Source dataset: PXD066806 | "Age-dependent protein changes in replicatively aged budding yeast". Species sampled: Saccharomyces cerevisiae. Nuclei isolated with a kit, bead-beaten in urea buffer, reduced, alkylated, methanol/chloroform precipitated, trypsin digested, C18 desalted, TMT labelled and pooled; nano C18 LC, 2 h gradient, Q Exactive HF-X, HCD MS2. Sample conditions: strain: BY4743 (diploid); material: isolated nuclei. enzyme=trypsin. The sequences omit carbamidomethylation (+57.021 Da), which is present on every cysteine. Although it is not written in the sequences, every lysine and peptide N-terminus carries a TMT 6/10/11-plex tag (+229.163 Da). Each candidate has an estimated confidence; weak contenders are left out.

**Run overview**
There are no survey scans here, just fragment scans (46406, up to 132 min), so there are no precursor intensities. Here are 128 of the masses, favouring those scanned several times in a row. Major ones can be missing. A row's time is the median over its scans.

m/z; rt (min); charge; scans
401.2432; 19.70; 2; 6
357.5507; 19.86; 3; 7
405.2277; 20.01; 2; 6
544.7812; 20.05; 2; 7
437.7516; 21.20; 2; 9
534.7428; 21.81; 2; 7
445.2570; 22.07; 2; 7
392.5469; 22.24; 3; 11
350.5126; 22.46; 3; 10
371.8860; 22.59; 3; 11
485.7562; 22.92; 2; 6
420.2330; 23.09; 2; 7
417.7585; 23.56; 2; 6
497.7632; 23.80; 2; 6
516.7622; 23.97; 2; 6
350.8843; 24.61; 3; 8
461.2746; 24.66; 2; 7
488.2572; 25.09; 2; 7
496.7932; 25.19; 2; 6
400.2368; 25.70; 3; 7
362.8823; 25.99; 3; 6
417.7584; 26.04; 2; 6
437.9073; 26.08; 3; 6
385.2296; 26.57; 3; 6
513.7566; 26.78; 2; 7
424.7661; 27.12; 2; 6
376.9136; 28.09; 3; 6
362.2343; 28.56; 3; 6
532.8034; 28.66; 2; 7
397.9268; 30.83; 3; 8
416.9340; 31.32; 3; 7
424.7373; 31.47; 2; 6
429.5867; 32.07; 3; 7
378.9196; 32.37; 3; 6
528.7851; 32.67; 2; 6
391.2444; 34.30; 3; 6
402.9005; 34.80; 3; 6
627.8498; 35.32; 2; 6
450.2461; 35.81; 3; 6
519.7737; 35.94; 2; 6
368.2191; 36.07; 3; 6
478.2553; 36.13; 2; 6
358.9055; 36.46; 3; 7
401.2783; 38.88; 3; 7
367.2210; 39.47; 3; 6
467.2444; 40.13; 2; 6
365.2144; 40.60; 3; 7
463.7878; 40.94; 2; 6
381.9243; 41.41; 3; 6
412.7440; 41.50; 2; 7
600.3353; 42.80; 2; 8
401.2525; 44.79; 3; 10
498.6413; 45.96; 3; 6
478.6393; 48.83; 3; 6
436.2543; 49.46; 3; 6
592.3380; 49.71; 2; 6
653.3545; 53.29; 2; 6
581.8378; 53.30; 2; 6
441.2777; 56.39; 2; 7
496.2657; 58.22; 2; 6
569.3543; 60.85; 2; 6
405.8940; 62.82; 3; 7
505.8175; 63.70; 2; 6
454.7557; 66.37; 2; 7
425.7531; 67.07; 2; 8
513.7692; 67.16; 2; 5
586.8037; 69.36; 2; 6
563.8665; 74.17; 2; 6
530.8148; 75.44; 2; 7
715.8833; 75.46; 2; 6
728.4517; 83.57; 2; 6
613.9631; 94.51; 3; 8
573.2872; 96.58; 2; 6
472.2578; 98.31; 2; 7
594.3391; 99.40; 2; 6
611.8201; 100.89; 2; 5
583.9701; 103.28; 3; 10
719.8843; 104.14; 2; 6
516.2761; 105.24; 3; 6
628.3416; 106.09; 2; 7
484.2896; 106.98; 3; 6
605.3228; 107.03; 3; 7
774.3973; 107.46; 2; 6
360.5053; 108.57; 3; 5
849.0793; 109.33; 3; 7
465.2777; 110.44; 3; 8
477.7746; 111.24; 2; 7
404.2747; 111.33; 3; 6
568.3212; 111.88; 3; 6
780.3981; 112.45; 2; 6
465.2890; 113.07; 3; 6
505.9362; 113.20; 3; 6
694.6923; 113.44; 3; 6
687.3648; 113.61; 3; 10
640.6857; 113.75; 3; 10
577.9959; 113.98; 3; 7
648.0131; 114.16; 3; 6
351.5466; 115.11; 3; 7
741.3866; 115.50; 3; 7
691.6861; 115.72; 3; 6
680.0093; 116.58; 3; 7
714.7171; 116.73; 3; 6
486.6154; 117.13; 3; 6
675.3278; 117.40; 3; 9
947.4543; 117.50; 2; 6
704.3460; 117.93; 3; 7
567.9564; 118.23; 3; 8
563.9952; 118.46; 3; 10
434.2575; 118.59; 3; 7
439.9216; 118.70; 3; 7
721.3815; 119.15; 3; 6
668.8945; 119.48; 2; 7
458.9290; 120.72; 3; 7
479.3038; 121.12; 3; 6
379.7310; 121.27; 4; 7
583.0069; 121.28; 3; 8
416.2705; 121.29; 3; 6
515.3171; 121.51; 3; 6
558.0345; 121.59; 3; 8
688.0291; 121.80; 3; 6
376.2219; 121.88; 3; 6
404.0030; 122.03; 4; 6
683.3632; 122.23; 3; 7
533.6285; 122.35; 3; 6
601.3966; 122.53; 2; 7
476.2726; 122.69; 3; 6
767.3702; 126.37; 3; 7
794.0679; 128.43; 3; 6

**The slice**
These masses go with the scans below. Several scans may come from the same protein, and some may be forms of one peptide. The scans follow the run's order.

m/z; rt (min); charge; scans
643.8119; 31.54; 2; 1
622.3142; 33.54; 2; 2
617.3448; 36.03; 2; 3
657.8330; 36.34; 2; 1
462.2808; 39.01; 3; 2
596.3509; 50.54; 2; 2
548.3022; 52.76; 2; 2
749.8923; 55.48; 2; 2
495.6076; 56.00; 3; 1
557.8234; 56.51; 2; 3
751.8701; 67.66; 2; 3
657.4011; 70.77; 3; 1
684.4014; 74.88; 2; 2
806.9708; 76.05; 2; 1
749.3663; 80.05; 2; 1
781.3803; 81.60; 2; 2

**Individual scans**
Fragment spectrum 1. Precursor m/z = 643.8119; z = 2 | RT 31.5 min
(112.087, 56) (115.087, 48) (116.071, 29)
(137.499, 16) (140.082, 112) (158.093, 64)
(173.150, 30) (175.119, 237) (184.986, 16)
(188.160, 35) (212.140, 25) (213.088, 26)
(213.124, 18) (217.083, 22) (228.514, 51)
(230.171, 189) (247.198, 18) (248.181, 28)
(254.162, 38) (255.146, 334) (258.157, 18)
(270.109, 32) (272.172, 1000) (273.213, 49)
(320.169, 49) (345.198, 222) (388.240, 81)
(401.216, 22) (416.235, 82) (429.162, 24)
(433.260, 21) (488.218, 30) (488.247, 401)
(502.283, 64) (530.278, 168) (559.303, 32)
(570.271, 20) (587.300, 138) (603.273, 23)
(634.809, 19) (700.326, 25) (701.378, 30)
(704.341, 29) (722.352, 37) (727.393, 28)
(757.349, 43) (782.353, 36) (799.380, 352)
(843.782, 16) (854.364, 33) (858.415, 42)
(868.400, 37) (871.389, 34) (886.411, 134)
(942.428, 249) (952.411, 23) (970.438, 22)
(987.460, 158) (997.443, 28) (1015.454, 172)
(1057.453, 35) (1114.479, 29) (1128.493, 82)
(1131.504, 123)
Possible peptides:
1) DANGPDSEPR (99%)
Assignments: 272.172 -> y2+; 488.247 -> y4+; 799.380 -> b6+; 255.146 -> y2-NH3+; 942.428 -> y9+; 175.119 -> y1+; 345.198 -> b1+; 230.171 -> intact tag; 1015.454 -> b8+; 530.278 -> b3+; 987.460 -> a8+; 587.300 -> b4+; 886.411 -> b7+; 416.235 -> b2+; 388.240 -> a2+; 158.093 -> y1-NH3+; 502.283 -> a3+; 112.087 -> immonium R-NH3; 757.349 -> y7+; 858.415 -> a7+; 254.162 -> y2-H2O+; 868.400 -> b7-H2O+; 782.353 -> b6-NH3+; 871.389 -> y8+; 854.364 -> y8-NH3+; 270.109 -> GPD internal; 559.303 -> a4+; 997.443 -> b8-H2O+; 213.088 -> PD internal; 700.326 -> y6+; 429.162 -> PDSE internal; 603.273 -> y5+; 217.083 -> SE internal; 401.216 -> y3+; 570.271 -> b4-NH3+; 634.809 -> p-H2O++

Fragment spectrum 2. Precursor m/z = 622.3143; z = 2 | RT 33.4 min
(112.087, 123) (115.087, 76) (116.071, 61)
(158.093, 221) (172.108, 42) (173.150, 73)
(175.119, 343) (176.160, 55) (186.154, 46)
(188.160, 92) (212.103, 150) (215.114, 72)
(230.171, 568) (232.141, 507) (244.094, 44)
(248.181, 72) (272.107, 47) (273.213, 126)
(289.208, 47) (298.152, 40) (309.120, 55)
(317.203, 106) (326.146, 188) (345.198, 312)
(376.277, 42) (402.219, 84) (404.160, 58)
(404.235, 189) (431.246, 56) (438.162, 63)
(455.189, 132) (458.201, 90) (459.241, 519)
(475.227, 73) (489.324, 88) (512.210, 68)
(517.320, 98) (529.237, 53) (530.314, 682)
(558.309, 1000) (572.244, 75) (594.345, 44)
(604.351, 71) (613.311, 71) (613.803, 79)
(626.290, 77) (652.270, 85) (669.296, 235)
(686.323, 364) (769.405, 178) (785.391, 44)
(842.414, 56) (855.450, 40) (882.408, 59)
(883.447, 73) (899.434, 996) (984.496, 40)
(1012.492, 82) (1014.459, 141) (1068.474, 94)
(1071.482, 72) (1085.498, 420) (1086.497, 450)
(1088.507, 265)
Possible peptides:
1) DGGVPNNEGR (99%)
Assignments: 558.309 -> b4+; 899.434 -> y9+; 530.314 -> a4+; 230.171 -> intact tag; 459.241 -> b3+; 232.141 -> y2+; 686.323 -> y6+; 175.119 -> y1+; 345.198 -> b1+; 669.296 -> y6-NH3+; 158.093 -> y1-NH3+; 326.146 -> PNN internal; 769.405 -> b6+; 212.103 -> PN internal; 455.189 -> PNNE internal; 112.087 -> immonium R-NH3; 317.203 -> a1+; 458.201 -> y4-NH3+; 402.219 -> b2+; 1012.492 -> b8+; 613.803 -> p-NH3++; 572.244 -> y5-NH3+; 475.227 -> y4+; 883.447 -> b7+; 215.114 -> y2-NH3+; 613.311 -> p-H2O++; 512.210 -> PNNEG internal; 882.408 -> y9-NH3+; 431.246 -> a3+; 842.414 -> y8+; 244.094 -> NE internal; 785.391 -> y7+; 984.496 -> a8+; 855.450 -> a7+

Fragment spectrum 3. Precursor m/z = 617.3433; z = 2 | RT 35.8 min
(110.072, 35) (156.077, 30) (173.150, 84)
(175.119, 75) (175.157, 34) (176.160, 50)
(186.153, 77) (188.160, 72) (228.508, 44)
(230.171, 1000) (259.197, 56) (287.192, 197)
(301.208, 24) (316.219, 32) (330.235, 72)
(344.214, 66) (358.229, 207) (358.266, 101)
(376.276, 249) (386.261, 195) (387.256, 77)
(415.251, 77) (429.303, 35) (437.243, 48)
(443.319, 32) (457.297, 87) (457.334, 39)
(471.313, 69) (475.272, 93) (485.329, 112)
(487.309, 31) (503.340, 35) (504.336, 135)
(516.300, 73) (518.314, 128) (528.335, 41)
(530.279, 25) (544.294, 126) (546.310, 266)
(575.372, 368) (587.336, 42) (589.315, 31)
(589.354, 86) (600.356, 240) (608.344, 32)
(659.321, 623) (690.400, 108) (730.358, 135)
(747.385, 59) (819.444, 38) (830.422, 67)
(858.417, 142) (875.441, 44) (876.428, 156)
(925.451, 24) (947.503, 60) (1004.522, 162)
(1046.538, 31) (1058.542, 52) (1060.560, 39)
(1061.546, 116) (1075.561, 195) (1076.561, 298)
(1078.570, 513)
Possible peptides:
1) GGAEDAQK (99%)
Assignments: 230.171 -> intact tag; 659.321 -> b5+; 575.372 -> y3+; 376.276 -> y1+; 287.192 -> b1+; 858.417 -> b7+; 504.336 -> y2+; 730.358 -> b6+; 544.294 -> b4+; 690.400 -> y4+; 358.266 -> y1-H2O+; 387.256 -> a3+; 415.251 -> b3+; 516.300 -> a4+; 830.422 -> a7+; 344.214 -> b2+; 947.503 -> y7+; 259.197 -> a1+; 819.444 -> y5+; 316.219 -> a2+; 608.344 -> p-H2O++; 487.309 -> y2-NH3+

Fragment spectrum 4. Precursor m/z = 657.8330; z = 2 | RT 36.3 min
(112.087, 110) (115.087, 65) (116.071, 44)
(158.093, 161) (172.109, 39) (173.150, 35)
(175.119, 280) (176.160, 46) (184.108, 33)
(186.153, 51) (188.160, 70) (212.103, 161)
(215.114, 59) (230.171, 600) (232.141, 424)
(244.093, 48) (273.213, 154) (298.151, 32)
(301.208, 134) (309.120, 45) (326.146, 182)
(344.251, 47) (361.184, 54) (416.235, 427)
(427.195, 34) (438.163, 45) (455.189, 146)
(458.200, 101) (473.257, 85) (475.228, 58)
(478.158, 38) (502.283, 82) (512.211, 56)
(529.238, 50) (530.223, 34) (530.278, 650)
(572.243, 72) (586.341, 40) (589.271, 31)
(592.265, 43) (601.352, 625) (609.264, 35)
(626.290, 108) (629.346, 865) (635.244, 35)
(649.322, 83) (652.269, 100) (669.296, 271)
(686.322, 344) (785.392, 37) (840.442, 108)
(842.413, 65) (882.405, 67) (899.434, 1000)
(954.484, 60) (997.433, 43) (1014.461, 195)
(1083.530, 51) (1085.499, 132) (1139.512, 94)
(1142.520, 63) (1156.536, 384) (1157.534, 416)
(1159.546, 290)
Compared with scan 2, the neutral mass is about 71.04 Da heavier. Recurring here: that scan's y1+, y2+, y4+, y6+, y7+, y8+ and y9+. Shifted by that mass: scan 2's b1+ to 416.235 (b2+ here), b2+ to 473.257 (b3+ here), b3+ to 530.278 (b4+ here), b4+ to 629.346 (b5+ here), b6+ to 840.442 (b7+ here).
Possible peptides:
1) ADGGVPNNEGR (99%)
Assignments: 899.434 -> y9+; 629.346 -> b5+; 530.278 -> b4+; 601.352 -> a5+; 230.171 -> intact tag; 416.235 -> b2+; 232.141 -> y2+; 686.322 -> y6+; 175.119 -> y1+; 669.296 -> y6-NH3+; 1014.461 -> y10+; 326.146 -> PNN internal; 158.093 -> y1-NH3+; 212.103 -> PN internal; 273.213 -> a1+; 455.189 -> PNNE internal; 301.208 -> b1+; 112.087 -> immonium R-NH3; 840.442 -> b7+; 458.200 -> y4-NH3+; 473.257 -> b3+; 649.322 -> p-NH3++; 502.283 -> a4+; 572.243 -> y5-NH3+; 882.405 -> y9-NH3+; 842.413 -> y8+; 954.484 -> b8+; 215.114 -> y2-NH3+; 475.228 -> y4+; 512.211 -> PNNEG internal; 361.184 -> y3+; 1083.530 -> b9+; 244.093 -> NE internal; 997.433 -> y10-NH3+; 785.392 -> y7+; 184.108 -> PN-CO internal; 589.271 -> y5+

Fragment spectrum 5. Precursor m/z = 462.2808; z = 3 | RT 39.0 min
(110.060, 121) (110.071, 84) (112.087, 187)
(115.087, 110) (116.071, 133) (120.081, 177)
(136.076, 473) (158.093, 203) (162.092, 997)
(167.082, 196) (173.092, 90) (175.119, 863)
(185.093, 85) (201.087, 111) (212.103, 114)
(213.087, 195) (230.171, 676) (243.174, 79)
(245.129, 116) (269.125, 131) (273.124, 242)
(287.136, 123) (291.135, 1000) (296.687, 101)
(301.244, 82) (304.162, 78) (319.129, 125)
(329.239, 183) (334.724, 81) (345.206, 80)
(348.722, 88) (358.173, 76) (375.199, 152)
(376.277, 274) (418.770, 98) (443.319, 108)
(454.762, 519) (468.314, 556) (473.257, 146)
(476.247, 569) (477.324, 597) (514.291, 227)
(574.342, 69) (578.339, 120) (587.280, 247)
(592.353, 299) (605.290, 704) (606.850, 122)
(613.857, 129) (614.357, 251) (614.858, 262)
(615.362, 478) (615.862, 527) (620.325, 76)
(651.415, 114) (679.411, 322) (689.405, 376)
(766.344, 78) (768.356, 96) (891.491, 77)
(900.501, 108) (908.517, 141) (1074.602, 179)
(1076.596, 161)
Possible peptides:
1) VRPNPDTK (99%)
Assignments: 230.171 -> intact tag; 477.324 -> y2+; 468.314 -> b2-NH3+; 454.762 -> b6++; 689.405 -> y4+; 679.411 -> b4-NH3+; 592.353 -> y3+; 376.277 -> y1+; 112.087 -> immonium R-NH3; 329.239 -> b1+; 908.517 -> b6+; 900.501 -> y6+; 348.722 -> b4++; 301.244 -> a1+; 345.206 -> y4++; 243.174 -> b2++; 891.491 -> b6-NH3+; 574.342 -> y3-H2O+

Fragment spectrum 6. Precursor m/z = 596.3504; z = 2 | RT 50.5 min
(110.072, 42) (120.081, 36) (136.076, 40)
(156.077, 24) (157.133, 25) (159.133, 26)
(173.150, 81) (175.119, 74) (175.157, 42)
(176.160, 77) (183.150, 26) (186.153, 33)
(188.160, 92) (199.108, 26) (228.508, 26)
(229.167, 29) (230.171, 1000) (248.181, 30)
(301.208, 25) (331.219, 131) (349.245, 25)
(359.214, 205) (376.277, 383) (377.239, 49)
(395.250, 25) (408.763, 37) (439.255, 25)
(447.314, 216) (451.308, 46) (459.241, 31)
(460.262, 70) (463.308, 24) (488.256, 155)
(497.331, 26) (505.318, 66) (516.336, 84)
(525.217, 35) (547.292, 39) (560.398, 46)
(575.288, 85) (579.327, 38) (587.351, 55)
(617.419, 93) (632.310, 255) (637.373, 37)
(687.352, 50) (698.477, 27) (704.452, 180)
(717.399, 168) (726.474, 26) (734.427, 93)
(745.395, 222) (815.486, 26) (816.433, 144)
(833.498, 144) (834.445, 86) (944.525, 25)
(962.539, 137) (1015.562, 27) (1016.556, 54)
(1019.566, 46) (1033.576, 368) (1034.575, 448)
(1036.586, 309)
Possible peptides:
1) EESGIAK (99%)
Assignments: 230.171 -> intact tag; 376.277 -> y1+; 632.310 -> b4+; 745.395 -> b5+; 447.314 -> y2+; 359.214 -> b1+; 704.452 -> y5+; 717.399 -> a5+; 488.256 -> b2+; 833.498 -> y6+; 816.433 -> b6+; 331.219 -> a1+; 617.419 -> y4+; 575.288 -> b3+; 460.262 -> a2+; 587.351 -> p-H2O++; 560.398 -> y3+; 547.292 -> a3+; 815.486 -> y6-H2O+

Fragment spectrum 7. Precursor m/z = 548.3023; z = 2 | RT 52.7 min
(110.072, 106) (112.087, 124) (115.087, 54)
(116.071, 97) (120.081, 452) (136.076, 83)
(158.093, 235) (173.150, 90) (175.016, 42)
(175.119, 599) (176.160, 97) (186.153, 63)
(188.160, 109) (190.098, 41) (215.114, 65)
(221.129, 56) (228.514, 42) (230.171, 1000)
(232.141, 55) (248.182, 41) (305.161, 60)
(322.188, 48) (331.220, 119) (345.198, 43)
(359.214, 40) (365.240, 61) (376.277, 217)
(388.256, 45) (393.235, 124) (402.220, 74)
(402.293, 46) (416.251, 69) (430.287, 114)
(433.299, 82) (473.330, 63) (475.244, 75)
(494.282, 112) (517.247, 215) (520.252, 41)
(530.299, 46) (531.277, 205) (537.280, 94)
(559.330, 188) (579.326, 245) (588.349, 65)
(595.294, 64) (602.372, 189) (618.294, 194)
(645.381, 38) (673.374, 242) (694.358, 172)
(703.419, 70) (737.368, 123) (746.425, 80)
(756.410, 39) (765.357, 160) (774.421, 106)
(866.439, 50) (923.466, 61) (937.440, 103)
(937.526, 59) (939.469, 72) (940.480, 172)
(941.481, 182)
Possible peptides:
1) TVENTFR (99%)
Assignments: 230.171 -> intact tag; 175.119 -> y1+; 120.081 -> immonium F; 673.374 -> b4+; 158.093 -> y1-NH3+; 559.330 -> b3+; 112.087 -> immonium R-NH3; 331.220 -> b1+; 430.287 -> b2+; 774.421 -> b5+; 537.280 -> y4+; 746.425 -> a5+; 305.161 -> y2-NH3+; 322.188 -> y2+; 402.293 -> a2+; 520.252 -> y4-NH3+; 756.410 -> b5-H2O+; 645.381 -> a4+

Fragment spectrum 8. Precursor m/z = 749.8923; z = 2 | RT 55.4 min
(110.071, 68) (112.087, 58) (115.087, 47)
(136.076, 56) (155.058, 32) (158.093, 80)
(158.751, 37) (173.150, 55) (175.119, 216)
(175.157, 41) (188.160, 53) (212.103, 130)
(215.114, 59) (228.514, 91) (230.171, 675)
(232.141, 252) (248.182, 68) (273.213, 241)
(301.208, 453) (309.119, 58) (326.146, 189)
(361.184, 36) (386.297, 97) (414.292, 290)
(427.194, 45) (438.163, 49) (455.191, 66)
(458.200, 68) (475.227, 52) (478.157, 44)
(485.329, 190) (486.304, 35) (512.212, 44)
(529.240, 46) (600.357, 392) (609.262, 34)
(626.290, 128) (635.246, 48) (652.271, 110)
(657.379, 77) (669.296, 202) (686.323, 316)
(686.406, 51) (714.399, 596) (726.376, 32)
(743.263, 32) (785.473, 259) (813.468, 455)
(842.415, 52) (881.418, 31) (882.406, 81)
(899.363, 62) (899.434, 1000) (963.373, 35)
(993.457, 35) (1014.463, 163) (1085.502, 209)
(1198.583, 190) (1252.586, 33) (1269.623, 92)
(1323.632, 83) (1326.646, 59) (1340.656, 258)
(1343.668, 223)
Compared with scan 4, the neutral mass is about 184.12 Da heavier. Recurring here: that scan's y1+, y2+, y3+, y4+, y6+, y8+, y9+ and y10+. Shifted by that mass: scan 4's b2+ to 600.357 (b4+ here), b3+ to 657.379 (b5+ here), b4+ to 714.399 (b6+ here), b5+ to 813.468 (b7+ here).
Possible peptides:
1) ALADGGVPNNEGR (99%)
Assignments: 899.434 -> y9+; 230.171 -> intact tag; 714.399 -> b6+; 813.468 -> b7+; 301.208 -> b1+; 600.357 -> b4+; 686.323 -> y6+; 414.292 -> b2+; 785.473 -> a7+; 232.141 -> y2+; 273.213 -> a1+; 175.119 -> y1+; 1085.502 -> y11+; 669.296 -> y6-NH3+; 1198.583 -> y12+; 485.329 -> b3+; 326.146 -> PNN internal; 1014.463 -> y10+; 212.103 -> PN internal; 386.297 -> a2+; 882.406 -> y9-NH3+; 158.093 -> y1-NH3+; 657.379 -> b5+; 458.200 -> y4-NH3+; 455.191 -> PNNE internal; 215.114 -> y2-NH3+; 112.087 -> immonium R-NH3; 842.415 -> y8+; 475.227 -> y4+; 686.406 -> a6+; 512.212 -> PNNEG internal; 361.184 -> y3+; 881.418 -> y9-H2O+

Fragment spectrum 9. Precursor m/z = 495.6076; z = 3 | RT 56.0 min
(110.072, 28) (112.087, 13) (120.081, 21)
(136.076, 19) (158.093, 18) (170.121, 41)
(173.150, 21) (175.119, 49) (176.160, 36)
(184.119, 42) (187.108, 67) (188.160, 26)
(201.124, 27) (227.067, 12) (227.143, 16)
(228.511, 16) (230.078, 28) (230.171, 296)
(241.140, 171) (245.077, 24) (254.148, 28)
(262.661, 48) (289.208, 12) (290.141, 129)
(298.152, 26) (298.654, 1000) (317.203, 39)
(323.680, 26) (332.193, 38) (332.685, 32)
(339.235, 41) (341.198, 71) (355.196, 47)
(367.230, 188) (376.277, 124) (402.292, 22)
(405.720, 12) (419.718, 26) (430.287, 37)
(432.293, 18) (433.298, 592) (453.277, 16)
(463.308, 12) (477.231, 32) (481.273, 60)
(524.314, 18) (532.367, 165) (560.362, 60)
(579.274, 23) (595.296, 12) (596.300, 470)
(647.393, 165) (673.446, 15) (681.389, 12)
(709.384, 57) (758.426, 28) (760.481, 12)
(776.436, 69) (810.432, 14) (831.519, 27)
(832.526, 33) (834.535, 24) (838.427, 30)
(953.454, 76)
Possible peptides:
1) HNDLEDVGK (99%)
Assignments: 298.654 -> b3++; 433.298 -> y2+; 596.300 -> b3+; 230.171 -> intact tag; 367.230 -> b1+; 241.140 -> b2++; 532.367 -> y3+; 647.393 -> y4+; 290.141 -> b3-NH3++; 376.277 -> y1+; 953.454 -> b6+; 776.436 -> y5+; 481.273 -> b2+; 709.384 -> b4+; 355.196 -> b4++; 184.119 -> b1++; 339.235 -> a1+; 477.231 -> b6++; 838.427 -> b5+; 758.426 -> y5-H2O+; 230.078 -> ND internal; 110.072 -> immonium H; 419.718 -> b5++; 245.077 -> ED internal; 579.274 -> b3-NH3+; 453.277 -> a2+; 810.432 -> a5+; 227.067 -> ED-H2O internal; 681.389 -> a4+

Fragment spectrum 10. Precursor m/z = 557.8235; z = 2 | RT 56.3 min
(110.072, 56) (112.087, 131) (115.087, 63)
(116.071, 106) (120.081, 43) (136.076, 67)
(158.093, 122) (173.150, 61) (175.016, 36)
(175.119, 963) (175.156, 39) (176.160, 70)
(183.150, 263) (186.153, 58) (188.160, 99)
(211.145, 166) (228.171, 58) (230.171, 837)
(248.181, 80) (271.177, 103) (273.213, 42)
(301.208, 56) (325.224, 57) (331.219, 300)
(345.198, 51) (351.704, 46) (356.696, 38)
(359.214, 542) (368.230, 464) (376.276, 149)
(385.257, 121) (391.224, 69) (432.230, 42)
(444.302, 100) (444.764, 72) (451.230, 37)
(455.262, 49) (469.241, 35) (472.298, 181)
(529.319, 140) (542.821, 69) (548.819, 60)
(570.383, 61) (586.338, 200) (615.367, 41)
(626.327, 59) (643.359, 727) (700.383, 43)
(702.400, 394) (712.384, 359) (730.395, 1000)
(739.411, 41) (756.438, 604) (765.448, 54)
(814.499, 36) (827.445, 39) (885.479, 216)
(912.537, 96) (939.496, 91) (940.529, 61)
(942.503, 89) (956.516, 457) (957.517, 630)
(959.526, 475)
Possible peptides:
1) EIGGGSPIR (99%)
Assignments: 730.395 -> b6+; 175.119 -> y1+; 230.171 -> intact tag; 643.359 -> b5+; 756.438 -> y8+; 359.214 -> b1+; 368.230 -> y3-NH3+; 702.400 -> a6+; 712.384 -> b6-H2O+; 331.219 -> a1+; 183.150 -> PI-CO internal; 586.338 -> b4+; 472.298 -> b2+; 211.145 -> PI internal; 529.319 -> b3+; 112.087 -> immonium R-NH3; 158.093 -> y1-NH3+; 385.257 -> y3+; 271.177 -> y2-NH3+; 444.302 -> a2+; 912.537 -> a8+; 940.529 -> b8+; 548.819 -> p-H2O++; 626.327 -> y7-NH3+; 455.262 -> y4-NH3+; 615.367 -> a5+; 739.411 -> y8-NH3+; 827.445 -> b7+

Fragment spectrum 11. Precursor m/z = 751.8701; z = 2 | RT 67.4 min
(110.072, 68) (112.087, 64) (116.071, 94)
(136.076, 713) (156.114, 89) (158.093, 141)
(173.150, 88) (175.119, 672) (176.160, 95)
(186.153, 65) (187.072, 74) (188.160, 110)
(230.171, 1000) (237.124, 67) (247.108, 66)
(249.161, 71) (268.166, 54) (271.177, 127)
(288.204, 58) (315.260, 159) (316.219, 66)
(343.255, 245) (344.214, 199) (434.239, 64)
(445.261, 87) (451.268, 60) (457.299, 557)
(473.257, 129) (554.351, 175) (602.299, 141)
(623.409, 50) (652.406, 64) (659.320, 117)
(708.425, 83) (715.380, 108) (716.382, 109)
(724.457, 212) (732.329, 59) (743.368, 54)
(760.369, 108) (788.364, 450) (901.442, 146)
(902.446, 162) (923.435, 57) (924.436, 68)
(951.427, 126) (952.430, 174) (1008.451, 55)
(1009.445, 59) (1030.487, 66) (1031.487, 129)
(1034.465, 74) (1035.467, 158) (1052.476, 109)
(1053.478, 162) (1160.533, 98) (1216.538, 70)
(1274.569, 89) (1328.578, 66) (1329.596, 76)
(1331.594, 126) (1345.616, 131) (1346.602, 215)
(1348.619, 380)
Possible peptides:
1) NEEGEYTYLR (99%)
Assignments: 230.171 -> intact tag; 136.076 -> immonium Y; 175.119 -> y1+; 788.364 -> b5+; 344.214 -> b1+; 902.446 -> y7+ M+1; 901.442 -> y7+; 158.093 -> y1-NH3+; 602.299 -> b3+; 473.257 -> b2+; 271.177 -> y2-NH3+; 951.427 -> b6+; 659.320 -> b4+; 1052.476 -> b7+; 715.380 -> y5+; 760.369 -> a5+; 445.261 -> a2+; 1034.465 -> b7-H2O+; 1030.487 -> y8+; 316.219 -> a1+; 112.087 -> immonium R-NH3; 434.239 -> y3-NH3+; 451.268 -> y3+; 288.204 -> y2+; 923.435 -> a6+

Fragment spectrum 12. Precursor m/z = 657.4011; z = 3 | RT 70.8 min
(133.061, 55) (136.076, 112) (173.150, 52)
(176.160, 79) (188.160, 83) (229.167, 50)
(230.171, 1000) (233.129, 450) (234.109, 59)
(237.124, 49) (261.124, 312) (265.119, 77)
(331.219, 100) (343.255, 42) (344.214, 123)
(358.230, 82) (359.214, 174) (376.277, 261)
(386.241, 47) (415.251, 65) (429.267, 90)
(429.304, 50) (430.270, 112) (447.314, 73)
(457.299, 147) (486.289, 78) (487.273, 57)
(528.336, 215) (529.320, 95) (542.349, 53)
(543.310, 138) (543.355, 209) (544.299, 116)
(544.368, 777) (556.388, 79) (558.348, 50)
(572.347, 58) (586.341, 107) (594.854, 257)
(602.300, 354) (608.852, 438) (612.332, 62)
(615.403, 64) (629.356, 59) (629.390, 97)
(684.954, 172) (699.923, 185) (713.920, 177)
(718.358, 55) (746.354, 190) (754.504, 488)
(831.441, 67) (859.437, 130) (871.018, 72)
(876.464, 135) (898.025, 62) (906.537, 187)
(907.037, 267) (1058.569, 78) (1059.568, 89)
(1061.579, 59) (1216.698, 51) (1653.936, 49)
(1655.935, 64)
Possible peptides:
1) EQDGSLKPLPAK (99%)
Assignments: 230.171 -> intact tag; 544.368 -> y3+; 754.504 -> y5+; 608.852 -> b7++; 602.300 -> b3+; 376.277 -> y1+; 746.354 -> b5+; 713.920 -> b9++; 359.214 -> b1+; 684.954 -> y9++; 859.437 -> b6+; 331.219 -> a1+; 556.388 -> y6++; 447.314 -> y2+; 831.441 -> a6+; 615.403 -> GSLK internal; 487.273 -> b2+; 718.358 -> a5+; 1216.698 -> b7+; 429.304 -> y2-H2O+

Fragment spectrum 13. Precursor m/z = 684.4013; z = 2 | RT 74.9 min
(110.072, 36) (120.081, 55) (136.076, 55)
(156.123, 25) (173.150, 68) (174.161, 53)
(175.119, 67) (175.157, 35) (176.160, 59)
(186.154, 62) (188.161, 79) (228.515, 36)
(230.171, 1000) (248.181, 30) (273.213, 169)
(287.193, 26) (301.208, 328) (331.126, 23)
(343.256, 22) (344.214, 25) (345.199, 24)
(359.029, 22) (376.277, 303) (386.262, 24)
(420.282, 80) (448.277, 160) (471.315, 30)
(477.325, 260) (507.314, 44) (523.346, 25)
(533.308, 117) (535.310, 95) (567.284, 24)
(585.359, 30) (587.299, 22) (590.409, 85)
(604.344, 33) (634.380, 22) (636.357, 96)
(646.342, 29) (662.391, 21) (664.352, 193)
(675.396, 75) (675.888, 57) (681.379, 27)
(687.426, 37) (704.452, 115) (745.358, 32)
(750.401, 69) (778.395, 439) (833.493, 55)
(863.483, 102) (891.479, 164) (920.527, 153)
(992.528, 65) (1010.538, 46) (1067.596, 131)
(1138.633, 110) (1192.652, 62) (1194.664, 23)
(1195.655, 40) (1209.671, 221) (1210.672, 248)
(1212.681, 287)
Possible peptides:
1) AFSENITK (99%)
Assignments: 230.171 -> intact tag; 778.395 -> b5+; 301.208 -> b1+; 376.277 -> y1+; 477.325 -> y2+; 664.352 -> b4+; 273.213 -> a1+; 891.479 -> b6+; 448.277 -> b2+; 920.527 -> y6+; 1067.596 -> y7+; 704.452 -> y4+; 863.483 -> a6+; 636.357 -> a4+; 535.310 -> b3+; 590.409 -> y3+; 420.282 -> a2+; 675.396 -> p-H2O++; 750.401 -> a5+; 992.528 -> b7+; 675.888 -> p-NH3++; 833.493 -> y5+; 120.081 -> immonium F; 507.314 -> a3+; 687.426 -> y4-NH3+; 646.342 -> b4-H2O+; 344.214 -> y4-NH3++; 331.126 -> SEN internal

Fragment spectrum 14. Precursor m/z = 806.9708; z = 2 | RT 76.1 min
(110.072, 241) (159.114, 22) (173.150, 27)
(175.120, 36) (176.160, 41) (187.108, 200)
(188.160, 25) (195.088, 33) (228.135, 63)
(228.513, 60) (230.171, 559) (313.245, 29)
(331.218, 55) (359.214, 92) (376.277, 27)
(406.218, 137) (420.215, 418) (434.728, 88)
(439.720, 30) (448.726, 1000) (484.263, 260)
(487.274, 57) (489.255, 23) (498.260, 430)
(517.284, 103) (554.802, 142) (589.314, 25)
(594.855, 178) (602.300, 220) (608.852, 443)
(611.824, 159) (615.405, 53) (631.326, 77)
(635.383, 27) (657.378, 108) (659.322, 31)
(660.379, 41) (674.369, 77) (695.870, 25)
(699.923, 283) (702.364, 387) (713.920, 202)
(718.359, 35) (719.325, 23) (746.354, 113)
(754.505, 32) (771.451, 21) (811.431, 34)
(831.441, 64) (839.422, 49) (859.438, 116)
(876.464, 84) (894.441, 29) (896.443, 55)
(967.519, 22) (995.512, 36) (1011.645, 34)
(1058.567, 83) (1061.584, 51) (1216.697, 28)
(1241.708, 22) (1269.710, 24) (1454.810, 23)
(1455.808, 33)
Compared with scan 12, this peptide measures about 357.25 Da lighter. Shared peaks include that scan's b1+, b2+, b3+, b5+, b6+, b7+, b7++ and b9++. Shifted by that mass: that scan's y3+ to 187.108 (y2+ here).
Possible peptides:
1) EQDGSLKPLPA (99%)
Assignments: 230.171 -> intact tag; 608.852 -> b7++; 602.300 -> b3+; 713.920 -> b9++; 187.108 -> y2+; 859.438 -> b6+; 746.354 -> b5+; 657.378 -> b8++; 359.214 -> b1+; 631.326 -> a4+; 831.441 -> a6+; 487.274 -> b2+; 331.218 -> a1+; 615.405 -> GSLK internal; 718.359 -> a5+; 1011.645 -> y8+; 754.505 -> y5+; 659.322 -> b4+; 1216.697 -> b7+

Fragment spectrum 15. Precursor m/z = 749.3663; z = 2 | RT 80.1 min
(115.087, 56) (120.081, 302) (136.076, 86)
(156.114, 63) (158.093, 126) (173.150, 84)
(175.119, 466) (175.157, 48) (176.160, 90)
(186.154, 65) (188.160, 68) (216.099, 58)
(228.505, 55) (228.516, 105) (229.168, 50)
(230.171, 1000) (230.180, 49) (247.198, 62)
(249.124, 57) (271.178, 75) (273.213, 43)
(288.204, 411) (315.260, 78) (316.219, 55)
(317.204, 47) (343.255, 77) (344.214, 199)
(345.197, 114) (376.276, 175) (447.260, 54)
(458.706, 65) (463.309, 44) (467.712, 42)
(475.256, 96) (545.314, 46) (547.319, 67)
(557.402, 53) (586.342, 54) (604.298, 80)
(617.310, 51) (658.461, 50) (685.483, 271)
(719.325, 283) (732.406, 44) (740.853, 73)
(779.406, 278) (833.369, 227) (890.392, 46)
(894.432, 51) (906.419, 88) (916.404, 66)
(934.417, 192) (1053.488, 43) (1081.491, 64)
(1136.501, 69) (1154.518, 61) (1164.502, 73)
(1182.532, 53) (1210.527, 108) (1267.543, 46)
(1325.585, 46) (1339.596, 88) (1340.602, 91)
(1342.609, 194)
Possible peptides:
1) NMEDNTFELR (99%)
Assignments: 230.171 -> intact tag; 175.119 -> y1+; 288.204 -> y2+; 120.081 -> immonium F; 719.325 -> b4+; 779.406 -> y6+; 833.369 -> b5+; 344.214 -> b1+; 934.417 -> b6+; 158.093 -> y1-NH3+; 1210.527 -> b8+; 475.256 -> b2+; 906.419 -> a6+; 604.298 -> b3+; 271.178 -> y2-NH3+; 740.853 -> p-NH3++; 1136.501 -> y9-H2O+; 916.404 -> b6-H2O+; 1081.491 -> b7+; 1154.518 -> y9+; 216.099 -> NT internal; 249.124 -> TF internal; 316.219 -> a1+; 447.260 -> a2+; 1182.532 -> a8+; 894.432 -> y7+; 1053.488 -> a7+

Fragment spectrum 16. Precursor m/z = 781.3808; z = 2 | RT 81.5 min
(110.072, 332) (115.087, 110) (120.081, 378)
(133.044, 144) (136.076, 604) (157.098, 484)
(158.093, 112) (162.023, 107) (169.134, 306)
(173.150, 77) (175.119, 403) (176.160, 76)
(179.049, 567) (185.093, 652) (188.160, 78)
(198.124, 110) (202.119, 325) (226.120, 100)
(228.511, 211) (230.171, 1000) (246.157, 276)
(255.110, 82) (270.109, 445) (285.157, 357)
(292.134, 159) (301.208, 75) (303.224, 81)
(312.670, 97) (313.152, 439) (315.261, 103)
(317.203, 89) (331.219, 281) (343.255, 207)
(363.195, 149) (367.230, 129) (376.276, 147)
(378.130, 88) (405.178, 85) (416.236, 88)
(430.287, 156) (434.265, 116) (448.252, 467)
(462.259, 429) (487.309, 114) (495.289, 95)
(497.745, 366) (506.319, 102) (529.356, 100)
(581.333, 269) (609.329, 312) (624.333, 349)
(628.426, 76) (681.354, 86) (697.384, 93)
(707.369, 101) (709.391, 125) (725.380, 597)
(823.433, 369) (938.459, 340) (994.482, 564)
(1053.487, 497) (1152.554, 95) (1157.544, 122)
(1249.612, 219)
Possible peptides:
1) HQETPGDYLLC (99%)
Assignments: 230.171 -> intact tag; 136.076 -> immonium Y; 725.380 -> b4+; 179.049 -> y1+; 994.482 -> b7+; 270.109 -> PGD internal; 497.745 -> b7++; 624.333 -> b3+; 110.072 -> immonium H; 292.134 -> y2+; 133.044 -> immonium C(cam); 367.230 -> b1+; 1157.544 -> b8+; 707.369 -> b4-H2O+; 495.289 -> b2+; 697.384 -> a4+

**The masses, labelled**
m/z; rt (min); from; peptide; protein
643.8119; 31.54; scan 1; DANGPDSEPR; SPT16
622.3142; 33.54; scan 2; DGGVPNNEGR; ALA1
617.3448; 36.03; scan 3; GGAEDAQK; SPT16
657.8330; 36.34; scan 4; ADGGVPNNEGR; ALA1
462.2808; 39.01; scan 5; VRPNPDTK; SPT16
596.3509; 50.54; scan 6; EESGIAK; ALA1
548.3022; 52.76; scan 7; TVENTFR; SPT16
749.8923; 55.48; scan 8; ALADGGVPNNEGR; ALA1
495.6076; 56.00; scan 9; HNDLEDVGK; ALA1
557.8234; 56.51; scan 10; EIGGGSPIR; HEM15
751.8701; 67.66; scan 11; NEEGEYTYLR; SPT16
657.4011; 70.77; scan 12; EQDGSLKPLPAK; ALA1
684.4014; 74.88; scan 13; AFSENITK; HEM15
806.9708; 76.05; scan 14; EQDGSLKPLPA; ALA1
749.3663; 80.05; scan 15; NMEDNTFELR; ELP2
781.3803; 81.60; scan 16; HQETPGDYLLC; ELP2

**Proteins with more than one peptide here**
- Scans 1, 3, 5, 7 and 11: 5 peptides of FACT complex subunit SPT16 (SPT16, P32558). These scans cover residues 486-493, 520-529, 584-593, 685-692 and 824-830 of its 1035 residues.
- Scans 2, 4, 6, 8, 9, 12 and 14: 7 peptides of Alanine--tRNA ligase, mitochondrial (ALA1, P40825). These scans cover residues 111-119, 254-265, 337-349 and 762-768 of its 983 residues.
- Scans 10 and 13: 2 peptides of Ferrochelatase, mitochondrial (HEM15, P16622). These scans cover residues 97-105 and 208-215 of its 393 residues.
- Scans 15 and 16: 2 peptides of Elongator complex protein 2 (ELP2, P42935). These scans cover residues 212-222 and 636-645 of its 788 residues.